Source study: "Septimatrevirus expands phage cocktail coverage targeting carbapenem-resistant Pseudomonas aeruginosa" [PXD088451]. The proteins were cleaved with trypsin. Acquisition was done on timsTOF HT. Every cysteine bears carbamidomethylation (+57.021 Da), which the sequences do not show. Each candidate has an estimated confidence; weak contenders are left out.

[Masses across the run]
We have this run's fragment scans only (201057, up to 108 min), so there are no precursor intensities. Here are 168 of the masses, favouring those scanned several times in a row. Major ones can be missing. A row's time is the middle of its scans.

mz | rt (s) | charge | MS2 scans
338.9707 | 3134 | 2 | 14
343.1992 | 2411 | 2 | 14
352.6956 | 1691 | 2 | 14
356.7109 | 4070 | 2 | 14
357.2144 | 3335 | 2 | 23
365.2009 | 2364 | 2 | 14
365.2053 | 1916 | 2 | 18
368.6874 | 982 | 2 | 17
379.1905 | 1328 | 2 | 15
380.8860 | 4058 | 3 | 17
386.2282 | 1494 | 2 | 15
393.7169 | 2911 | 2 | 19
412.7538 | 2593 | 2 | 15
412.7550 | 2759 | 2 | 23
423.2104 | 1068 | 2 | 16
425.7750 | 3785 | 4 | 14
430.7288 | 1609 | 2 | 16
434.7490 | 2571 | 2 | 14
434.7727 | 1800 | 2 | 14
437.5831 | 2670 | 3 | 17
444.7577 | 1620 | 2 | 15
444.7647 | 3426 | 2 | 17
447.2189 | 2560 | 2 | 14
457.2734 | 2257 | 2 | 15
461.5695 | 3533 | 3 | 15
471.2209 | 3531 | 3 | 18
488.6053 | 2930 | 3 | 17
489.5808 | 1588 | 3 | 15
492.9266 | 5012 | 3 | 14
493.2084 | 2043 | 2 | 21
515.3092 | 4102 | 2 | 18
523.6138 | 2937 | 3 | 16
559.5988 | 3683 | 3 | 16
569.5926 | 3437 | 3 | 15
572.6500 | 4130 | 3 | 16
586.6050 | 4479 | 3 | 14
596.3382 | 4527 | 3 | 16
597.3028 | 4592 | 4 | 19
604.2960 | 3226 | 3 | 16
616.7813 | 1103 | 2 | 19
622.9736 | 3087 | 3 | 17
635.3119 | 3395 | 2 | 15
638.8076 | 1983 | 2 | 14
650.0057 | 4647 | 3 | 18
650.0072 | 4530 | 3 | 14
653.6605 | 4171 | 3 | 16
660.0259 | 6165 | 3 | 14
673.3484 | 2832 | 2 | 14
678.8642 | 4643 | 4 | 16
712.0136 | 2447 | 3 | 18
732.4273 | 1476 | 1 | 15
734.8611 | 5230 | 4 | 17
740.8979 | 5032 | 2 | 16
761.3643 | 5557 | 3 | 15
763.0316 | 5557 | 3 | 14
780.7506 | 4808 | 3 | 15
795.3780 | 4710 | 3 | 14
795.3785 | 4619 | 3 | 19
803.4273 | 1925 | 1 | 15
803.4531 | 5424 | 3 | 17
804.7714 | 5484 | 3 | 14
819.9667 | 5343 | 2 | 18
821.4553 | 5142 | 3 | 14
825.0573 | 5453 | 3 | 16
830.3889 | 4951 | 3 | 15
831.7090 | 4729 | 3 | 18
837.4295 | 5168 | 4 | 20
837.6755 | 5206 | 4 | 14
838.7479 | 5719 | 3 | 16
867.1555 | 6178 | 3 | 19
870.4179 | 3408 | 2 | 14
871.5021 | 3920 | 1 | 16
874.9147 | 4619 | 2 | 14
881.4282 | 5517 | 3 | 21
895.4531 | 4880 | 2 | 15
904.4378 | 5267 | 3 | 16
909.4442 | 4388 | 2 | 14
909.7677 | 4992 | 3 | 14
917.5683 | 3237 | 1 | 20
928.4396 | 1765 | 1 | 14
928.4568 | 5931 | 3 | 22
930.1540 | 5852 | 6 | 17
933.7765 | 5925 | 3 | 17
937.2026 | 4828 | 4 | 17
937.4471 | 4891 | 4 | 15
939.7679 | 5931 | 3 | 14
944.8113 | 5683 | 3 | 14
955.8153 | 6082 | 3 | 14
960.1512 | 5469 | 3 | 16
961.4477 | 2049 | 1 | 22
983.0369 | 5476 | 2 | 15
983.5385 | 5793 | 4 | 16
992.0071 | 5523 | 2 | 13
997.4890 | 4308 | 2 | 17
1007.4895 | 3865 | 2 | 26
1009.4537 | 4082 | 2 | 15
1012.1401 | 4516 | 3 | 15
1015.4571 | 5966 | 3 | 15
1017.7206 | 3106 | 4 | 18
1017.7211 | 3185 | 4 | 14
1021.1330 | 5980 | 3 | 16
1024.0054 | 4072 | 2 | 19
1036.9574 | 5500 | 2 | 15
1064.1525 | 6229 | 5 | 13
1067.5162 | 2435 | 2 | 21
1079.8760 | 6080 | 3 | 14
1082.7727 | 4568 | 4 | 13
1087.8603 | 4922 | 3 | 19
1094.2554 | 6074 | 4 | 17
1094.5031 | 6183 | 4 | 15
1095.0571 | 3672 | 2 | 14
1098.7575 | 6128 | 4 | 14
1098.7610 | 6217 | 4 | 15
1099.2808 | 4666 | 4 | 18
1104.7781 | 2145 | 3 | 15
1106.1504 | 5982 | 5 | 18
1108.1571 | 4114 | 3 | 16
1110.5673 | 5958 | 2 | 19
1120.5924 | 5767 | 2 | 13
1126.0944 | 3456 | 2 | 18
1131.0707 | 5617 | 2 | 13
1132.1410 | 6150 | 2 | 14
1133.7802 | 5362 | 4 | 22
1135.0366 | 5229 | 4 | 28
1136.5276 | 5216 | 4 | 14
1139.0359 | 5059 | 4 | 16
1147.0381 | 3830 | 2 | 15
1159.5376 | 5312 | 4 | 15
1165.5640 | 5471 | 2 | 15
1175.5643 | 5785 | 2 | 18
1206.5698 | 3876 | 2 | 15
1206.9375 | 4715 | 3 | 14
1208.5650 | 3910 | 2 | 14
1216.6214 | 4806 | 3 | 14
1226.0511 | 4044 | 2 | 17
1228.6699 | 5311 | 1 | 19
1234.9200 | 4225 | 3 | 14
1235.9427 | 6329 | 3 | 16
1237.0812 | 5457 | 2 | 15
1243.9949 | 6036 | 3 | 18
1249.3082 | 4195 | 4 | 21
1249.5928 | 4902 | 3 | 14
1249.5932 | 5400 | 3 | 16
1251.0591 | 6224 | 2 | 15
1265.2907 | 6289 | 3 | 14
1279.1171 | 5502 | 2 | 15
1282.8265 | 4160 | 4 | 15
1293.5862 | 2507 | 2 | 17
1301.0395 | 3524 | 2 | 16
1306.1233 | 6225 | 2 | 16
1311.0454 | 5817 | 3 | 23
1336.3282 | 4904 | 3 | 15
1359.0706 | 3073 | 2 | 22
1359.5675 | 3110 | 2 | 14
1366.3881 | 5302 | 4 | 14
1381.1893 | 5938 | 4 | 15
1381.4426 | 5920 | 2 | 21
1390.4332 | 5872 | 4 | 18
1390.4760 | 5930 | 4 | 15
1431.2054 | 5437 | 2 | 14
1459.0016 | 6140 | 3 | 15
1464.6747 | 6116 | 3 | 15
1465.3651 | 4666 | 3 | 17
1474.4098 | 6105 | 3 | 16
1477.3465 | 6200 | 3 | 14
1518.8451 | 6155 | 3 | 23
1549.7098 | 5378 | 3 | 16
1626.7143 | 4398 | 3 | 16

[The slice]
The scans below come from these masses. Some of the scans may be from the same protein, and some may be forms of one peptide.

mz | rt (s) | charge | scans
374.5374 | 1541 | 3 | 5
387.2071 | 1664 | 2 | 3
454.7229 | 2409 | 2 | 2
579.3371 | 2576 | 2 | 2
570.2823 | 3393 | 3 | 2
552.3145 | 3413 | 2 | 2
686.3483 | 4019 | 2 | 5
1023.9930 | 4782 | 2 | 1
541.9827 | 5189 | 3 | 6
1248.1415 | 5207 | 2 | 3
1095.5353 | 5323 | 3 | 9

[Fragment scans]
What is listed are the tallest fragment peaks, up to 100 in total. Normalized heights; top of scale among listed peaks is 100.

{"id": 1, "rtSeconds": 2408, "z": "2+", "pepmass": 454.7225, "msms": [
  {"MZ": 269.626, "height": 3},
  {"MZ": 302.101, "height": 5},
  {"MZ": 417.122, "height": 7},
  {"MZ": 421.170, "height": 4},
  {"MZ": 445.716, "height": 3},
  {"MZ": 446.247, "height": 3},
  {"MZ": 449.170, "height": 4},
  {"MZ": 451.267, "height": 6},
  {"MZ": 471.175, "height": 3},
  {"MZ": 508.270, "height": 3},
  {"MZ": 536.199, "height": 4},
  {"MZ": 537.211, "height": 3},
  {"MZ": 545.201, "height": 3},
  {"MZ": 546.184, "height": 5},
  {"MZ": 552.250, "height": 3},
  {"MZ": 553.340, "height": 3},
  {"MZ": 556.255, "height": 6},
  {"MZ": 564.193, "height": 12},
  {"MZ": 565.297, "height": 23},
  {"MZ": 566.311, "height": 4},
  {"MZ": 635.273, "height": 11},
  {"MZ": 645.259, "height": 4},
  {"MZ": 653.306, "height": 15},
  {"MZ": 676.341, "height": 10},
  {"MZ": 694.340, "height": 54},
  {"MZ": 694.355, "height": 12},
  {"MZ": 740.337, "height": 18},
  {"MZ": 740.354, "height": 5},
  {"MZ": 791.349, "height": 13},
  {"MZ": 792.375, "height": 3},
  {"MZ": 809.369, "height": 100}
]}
Peptide call: VDEGDFVK
Confidence in the match: 98%
Fragment annotation:
mz,ion
508.270,y4
565.297,y5
694.340,y6
809.369,y7
676.341,y6-H2O
791.349,y7-H2O
645.259,b6-H2O
445.716,precursor-H2O++
417.122,internal DEGD

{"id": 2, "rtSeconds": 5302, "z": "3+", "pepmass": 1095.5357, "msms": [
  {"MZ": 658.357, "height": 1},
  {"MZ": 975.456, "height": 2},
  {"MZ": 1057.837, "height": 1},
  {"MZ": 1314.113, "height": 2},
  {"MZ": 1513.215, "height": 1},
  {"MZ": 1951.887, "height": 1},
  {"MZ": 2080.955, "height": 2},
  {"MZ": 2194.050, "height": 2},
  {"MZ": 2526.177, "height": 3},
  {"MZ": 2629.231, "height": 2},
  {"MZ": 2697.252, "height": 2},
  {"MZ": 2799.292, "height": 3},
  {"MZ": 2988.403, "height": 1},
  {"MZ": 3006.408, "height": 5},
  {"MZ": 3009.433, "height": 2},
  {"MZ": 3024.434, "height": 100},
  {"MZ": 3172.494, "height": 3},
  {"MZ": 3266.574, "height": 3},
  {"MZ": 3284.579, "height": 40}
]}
Peptide call: LFPQTATGFQLQSSEFEGLDLEAGHFTEGK
Confidence in the match: 60%
Fragment annotation:
mz,ion
975.456,y9
2080.955,y19
2194.050,y20
2526.177,y23
1314.113,y24++
2799.292,y26
3024.434,y28
1057.837,y29+++
658.357,b6
3006.408,y28-H2O
1951.887,b18-NH3
3284.579,precursor

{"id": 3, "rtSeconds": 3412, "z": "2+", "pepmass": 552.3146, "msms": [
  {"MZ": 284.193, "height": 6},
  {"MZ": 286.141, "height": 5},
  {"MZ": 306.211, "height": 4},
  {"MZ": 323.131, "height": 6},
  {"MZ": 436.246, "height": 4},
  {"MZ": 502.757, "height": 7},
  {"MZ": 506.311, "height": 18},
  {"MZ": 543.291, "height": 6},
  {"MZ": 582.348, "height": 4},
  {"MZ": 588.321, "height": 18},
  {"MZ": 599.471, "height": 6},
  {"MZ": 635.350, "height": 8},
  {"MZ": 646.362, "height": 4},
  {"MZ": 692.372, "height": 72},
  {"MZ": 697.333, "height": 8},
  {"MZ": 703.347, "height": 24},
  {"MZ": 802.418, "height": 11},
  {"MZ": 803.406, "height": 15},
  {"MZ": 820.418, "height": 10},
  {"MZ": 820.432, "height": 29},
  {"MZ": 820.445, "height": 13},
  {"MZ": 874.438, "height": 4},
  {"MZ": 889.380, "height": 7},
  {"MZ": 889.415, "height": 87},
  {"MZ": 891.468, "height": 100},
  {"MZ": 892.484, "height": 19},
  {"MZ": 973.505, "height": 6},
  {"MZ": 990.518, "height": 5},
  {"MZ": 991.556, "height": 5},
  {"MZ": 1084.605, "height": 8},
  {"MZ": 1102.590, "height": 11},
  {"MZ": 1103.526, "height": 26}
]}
Peptide call: LVAQGEALFR
Confidence in the match: 99%
Fragment annotation:
mz,ion
506.311,y4
635.350,y5
692.372,y6
820.432,y7
891.468,y8
284.193,b3
802.418,y7-H2O
803.406,y7-NH3
874.438,y8-NH3
973.505,y9-NH3

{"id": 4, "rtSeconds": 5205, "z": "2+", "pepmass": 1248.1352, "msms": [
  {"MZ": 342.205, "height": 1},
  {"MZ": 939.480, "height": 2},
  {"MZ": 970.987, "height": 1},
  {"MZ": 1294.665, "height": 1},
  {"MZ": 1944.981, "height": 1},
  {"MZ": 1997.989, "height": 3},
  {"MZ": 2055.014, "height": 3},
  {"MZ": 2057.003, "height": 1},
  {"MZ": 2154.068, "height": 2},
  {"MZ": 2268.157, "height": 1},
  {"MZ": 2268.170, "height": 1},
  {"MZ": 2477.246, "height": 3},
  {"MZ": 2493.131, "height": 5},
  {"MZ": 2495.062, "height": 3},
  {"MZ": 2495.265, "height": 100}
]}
Peptide call: VELVGGPSSFLN[Deamidated]GAGAVGGSLDYISK
Confidence in the match: 55%
Fragment annotation:
mz,ion
939.480,y9
1294.665,y14
970.987,y20++
1997.989,y21
2055.014,y22
2154.068,y23
342.205,b3
2495.265,precursor

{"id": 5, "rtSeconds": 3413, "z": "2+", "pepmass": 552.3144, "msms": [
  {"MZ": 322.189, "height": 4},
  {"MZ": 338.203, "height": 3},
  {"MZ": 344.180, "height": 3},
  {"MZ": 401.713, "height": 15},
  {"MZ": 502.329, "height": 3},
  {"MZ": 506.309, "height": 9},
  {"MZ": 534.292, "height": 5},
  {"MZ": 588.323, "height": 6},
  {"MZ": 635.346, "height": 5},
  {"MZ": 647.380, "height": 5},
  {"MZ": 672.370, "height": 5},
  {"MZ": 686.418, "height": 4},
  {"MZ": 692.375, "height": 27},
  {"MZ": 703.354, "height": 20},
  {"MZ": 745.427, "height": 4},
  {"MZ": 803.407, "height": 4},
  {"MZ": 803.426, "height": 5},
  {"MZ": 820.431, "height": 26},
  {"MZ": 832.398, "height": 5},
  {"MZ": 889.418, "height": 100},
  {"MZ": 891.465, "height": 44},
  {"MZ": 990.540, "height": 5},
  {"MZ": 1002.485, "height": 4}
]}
The same precursor as scan 3 and at about the same time. Recurring here: that scan's y4, y5, y6, y7 and y8.
Peptide call: LVAQGEALFR
Confidence in the match: 99%
Fragment annotation:
mz,ion
322.189,y2
506.309,y4
635.346,y5
692.375,y6
820.431,y7
891.465,y8
990.540,y9
803.407,y7-NH3
401.713,y7-H2O++

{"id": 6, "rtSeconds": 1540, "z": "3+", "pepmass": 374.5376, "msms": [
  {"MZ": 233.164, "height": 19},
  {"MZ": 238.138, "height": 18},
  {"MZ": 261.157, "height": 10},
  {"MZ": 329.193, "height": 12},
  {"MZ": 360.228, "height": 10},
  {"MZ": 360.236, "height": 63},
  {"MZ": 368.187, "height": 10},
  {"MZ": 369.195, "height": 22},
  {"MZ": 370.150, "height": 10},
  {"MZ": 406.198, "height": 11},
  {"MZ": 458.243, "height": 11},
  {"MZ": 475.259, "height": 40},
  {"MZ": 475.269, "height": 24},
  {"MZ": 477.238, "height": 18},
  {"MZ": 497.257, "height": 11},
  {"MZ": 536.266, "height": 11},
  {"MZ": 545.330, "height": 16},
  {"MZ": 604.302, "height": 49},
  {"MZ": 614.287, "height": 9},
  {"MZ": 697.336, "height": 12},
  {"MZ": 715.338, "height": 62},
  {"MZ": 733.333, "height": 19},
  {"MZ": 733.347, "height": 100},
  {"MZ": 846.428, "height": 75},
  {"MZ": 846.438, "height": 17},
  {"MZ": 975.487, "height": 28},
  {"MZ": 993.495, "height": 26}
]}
Peptide call: KFLEEN[Deamidated]GKR
Confidence in the match: 99%
Fragment annotation:
mz,ion
360.236,y3
475.259,y4
238.138,y4++
604.302,y5
733.347,y6
846.428,y7
993.495,y8
497.257,y8++
458.243,y4-NH3
715.338,y6-H2O
975.487,y8-H2O
233.164,internal FL-CO
261.157,internal FL

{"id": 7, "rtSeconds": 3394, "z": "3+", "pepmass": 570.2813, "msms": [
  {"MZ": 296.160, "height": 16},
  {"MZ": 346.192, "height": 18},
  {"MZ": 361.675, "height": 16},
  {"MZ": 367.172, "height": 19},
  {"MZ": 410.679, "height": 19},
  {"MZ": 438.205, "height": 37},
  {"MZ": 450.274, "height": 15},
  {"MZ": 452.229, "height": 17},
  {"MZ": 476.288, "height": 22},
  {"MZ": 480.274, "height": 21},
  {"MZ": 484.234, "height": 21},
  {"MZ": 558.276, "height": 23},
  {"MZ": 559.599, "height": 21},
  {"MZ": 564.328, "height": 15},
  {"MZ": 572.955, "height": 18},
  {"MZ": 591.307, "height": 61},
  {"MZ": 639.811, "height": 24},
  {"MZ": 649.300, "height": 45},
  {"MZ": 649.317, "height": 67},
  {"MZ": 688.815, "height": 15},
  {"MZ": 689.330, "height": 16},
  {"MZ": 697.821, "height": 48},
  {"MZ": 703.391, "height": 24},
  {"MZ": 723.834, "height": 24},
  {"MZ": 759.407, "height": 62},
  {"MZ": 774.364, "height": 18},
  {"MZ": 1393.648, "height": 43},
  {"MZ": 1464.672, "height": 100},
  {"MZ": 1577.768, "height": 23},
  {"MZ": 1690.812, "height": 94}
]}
Peptide call: ELADGRLDDMDLTSR via the M+2 peak
Confidence in the match: 90%
Fragment annotation:
mz,ion
476.288,y4
591.307,y5
296.160,y5++
361.675,y6++
639.811,y11++
1393.648,y12
1464.672,y13
1577.768,y14
410.679,y7-NH3++
688.815,y12-NH3++
723.834,y13-H2O++
484.234,b9-H2O++

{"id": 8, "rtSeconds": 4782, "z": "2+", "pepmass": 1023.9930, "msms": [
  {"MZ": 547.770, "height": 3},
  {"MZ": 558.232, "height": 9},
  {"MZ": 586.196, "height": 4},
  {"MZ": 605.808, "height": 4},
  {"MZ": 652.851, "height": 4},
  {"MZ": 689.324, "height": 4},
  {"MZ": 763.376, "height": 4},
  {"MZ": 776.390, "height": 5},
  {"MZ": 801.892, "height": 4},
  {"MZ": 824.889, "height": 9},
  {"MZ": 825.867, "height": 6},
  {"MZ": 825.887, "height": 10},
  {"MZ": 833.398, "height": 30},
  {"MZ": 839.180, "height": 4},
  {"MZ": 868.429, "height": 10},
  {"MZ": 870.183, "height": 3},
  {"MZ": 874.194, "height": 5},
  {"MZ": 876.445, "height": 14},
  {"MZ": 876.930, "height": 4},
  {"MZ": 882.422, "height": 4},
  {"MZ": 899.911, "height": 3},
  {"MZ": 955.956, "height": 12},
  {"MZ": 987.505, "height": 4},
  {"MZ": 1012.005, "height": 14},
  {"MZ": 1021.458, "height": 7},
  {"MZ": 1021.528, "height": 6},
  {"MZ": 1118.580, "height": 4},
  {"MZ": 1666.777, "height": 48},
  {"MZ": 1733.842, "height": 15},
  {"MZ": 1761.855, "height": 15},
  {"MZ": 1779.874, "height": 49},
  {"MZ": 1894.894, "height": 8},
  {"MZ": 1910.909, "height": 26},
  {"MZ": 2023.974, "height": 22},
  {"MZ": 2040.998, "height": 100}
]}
Peptide call: none found

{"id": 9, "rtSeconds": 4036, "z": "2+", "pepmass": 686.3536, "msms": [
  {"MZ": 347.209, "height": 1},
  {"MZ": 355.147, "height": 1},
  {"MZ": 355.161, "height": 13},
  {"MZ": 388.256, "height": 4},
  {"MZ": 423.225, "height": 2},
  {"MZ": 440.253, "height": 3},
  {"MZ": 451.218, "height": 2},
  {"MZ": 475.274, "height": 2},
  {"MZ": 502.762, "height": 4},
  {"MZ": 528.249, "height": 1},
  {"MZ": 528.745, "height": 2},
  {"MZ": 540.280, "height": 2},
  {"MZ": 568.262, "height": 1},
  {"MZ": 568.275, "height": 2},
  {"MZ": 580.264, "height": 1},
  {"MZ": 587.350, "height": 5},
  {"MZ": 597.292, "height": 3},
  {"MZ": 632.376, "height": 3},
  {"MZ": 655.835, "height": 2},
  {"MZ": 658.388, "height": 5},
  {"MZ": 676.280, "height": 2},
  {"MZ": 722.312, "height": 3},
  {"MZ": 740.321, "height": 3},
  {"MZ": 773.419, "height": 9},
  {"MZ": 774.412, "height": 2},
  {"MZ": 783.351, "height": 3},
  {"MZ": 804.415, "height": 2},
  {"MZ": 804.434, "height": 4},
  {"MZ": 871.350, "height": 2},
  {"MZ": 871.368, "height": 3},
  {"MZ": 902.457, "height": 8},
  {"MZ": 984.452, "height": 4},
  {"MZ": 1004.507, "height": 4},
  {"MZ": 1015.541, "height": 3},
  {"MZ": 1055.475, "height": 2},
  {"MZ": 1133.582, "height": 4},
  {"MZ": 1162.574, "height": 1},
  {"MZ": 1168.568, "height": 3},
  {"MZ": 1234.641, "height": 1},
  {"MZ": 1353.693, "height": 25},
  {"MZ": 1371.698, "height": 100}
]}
Peptide call: HTDTLGDMLALGK
Confidence in the match: 99%
Fragment annotation:
mz,ion
388.256,y4
632.376,y6
804.434,y8
1133.582,y11
1234.641,y12
568.275,b5
740.321,b7
871.368,b8
984.452,b9
1055.475,b10
528.249,b10++
1168.568,b11
722.312,b7-H2O
540.280,a5
1371.698,precursor

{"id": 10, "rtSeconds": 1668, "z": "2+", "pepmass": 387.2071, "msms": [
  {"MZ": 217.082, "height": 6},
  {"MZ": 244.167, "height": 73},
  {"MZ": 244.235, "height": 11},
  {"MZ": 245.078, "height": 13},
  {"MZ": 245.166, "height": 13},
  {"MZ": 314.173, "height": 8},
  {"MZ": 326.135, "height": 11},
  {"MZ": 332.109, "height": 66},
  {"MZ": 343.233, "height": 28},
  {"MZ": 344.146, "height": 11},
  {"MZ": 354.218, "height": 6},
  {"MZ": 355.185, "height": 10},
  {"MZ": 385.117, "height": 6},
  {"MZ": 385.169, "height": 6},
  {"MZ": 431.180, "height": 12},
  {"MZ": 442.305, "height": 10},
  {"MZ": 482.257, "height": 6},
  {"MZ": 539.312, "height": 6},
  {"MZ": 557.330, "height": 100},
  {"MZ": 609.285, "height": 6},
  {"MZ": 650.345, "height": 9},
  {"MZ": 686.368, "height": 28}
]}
Peptide call: SEDVVPK
Confidence in the match: 99%
Fragment annotation:
mz,ion
244.167,y2
343.233,y3
442.305,y4
557.330,y5
686.368,y6
217.082,b2
332.109,b3
431.180,b4
539.312,y5-H2O
609.285,b6-H2O
245.078,internal ED
314.173,internal DVV
326.135,internal EDV-H2O
344.146,internal EDV

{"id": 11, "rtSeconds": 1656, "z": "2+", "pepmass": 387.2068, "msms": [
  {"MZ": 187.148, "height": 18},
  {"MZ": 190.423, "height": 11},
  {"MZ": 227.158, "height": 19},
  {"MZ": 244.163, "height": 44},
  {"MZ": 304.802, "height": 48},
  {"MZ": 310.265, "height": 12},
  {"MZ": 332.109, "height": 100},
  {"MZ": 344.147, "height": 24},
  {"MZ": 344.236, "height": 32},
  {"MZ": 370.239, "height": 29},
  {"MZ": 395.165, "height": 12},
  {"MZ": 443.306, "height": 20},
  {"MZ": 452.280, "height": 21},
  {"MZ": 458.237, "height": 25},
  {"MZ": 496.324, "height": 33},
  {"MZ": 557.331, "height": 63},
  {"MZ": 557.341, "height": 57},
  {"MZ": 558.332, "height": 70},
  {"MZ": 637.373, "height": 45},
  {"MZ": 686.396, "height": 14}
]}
The same precursor as scan 10 and at about the same time. The peaks in common include that scan's b3, y2 and y5.
Peptide call: SEDVVPK
Confidence in the match: 75%
Fragment annotation:
mz,ion
244.163,y2
557.331,y5
332.109,b3
344.147,internal EDV

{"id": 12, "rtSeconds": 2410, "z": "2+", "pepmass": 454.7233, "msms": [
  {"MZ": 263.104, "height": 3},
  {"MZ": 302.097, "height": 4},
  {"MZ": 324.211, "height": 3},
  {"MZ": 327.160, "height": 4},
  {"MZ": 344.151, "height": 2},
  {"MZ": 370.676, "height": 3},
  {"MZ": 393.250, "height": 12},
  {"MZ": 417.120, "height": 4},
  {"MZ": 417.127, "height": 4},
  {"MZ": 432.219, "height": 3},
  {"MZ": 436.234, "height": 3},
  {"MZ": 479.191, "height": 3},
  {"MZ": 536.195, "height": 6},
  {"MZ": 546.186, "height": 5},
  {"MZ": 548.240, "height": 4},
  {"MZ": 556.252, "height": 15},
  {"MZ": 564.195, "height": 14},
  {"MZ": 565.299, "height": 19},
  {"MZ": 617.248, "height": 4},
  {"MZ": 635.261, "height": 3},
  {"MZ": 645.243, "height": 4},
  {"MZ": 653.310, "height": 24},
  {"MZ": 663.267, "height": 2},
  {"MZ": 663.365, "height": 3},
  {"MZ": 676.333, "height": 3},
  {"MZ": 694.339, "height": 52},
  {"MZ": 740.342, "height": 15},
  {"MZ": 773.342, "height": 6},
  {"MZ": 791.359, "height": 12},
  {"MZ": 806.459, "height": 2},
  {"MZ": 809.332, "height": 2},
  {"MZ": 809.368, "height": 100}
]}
Same precursor as scan 1 and at about the same time. Recurring here: scan 1's y5, y6 and y7.
Peptide call: VDEGDFVK
Confidence in the match: 99%
Fragment annotation:
mz,ion
393.250,y3
565.299,y5
694.339,y6
809.368,y7
663.267,b6
676.333,y6-H2O
791.359,y7-H2O
263.104,internal DF
302.097,internal DEG
417.127,internal DEGD

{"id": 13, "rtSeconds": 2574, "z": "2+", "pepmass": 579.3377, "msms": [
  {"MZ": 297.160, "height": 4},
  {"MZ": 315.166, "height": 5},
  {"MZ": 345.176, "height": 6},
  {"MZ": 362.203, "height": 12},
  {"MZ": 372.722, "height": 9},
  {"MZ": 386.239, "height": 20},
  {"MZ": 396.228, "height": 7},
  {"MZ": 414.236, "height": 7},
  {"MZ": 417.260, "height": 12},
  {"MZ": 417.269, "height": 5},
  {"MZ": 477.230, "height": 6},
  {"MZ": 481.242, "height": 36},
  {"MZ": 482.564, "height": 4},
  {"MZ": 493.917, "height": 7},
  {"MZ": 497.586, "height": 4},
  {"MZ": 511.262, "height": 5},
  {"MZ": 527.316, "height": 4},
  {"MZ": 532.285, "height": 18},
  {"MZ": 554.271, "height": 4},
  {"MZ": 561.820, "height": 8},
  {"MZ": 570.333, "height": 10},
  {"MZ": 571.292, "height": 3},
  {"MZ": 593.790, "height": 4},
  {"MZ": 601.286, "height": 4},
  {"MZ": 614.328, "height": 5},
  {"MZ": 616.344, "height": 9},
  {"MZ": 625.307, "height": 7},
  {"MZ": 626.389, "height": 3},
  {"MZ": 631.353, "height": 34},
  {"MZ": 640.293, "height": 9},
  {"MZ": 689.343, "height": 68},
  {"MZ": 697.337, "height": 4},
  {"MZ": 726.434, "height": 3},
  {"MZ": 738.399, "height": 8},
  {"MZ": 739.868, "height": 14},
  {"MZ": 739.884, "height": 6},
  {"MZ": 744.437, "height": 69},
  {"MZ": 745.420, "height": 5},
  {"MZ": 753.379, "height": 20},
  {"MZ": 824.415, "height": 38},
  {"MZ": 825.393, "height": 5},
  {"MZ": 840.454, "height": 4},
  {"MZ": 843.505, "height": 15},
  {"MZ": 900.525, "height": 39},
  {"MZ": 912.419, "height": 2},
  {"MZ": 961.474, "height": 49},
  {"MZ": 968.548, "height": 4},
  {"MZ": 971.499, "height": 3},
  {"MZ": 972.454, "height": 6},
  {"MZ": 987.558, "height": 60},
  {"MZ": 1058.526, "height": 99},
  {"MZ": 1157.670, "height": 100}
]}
Peptide call: GLSGVLVDNRK
Confidence in the match: 99%
Fragment annotation:
mz,ion
417.260,y3
532.285,y4
631.353,y5
744.437,y6
372.722,y6++
843.505,y7
900.525,y8
987.558,y9
315.166,b4
414.236,b5
527.316,b6
626.389,b7
614.328,y5-NH3
726.434,y6-H2O
297.160,b4-H2O
396.228,b5-H2O
386.239,a5
570.333,precursor-H2O++
1157.670,precursor

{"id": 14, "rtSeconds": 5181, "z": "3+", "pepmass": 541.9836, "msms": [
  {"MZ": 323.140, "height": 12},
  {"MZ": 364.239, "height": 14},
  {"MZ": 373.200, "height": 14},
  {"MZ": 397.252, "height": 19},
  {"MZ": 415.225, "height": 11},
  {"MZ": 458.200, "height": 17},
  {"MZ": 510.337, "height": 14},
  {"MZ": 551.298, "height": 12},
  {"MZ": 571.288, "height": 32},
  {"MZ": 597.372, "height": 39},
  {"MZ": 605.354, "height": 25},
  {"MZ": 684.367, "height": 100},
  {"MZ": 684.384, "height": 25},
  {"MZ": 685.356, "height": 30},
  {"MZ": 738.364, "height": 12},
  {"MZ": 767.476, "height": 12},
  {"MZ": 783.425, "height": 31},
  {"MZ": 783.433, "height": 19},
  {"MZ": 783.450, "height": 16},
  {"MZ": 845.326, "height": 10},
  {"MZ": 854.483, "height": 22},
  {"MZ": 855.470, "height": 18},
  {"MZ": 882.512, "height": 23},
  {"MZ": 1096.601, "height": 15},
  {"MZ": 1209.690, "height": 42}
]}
Peptide call: unassigned

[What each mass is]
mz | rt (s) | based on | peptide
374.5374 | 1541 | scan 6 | KFLEEN[Deamidated]GKR
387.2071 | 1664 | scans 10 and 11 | SEDVVPK
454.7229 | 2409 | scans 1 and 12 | VDEGDFVK
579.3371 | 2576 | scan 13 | GLSGVLVDNRK
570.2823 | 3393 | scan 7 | ELADGRLDDMDLTSR via the M+2 peak
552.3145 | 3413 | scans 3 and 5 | LVAQGEALFR
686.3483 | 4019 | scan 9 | HTDTLGDMLALGK
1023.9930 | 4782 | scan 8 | unassigned
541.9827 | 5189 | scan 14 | unassigned
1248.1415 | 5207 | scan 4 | VELVGGPSSFLN[Deamidated]GAGAVGGSLDYISK (uncertain)
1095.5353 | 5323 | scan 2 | LFPQTATGFQLQSSEFEGLDLEAGHFTEGK (uncertain)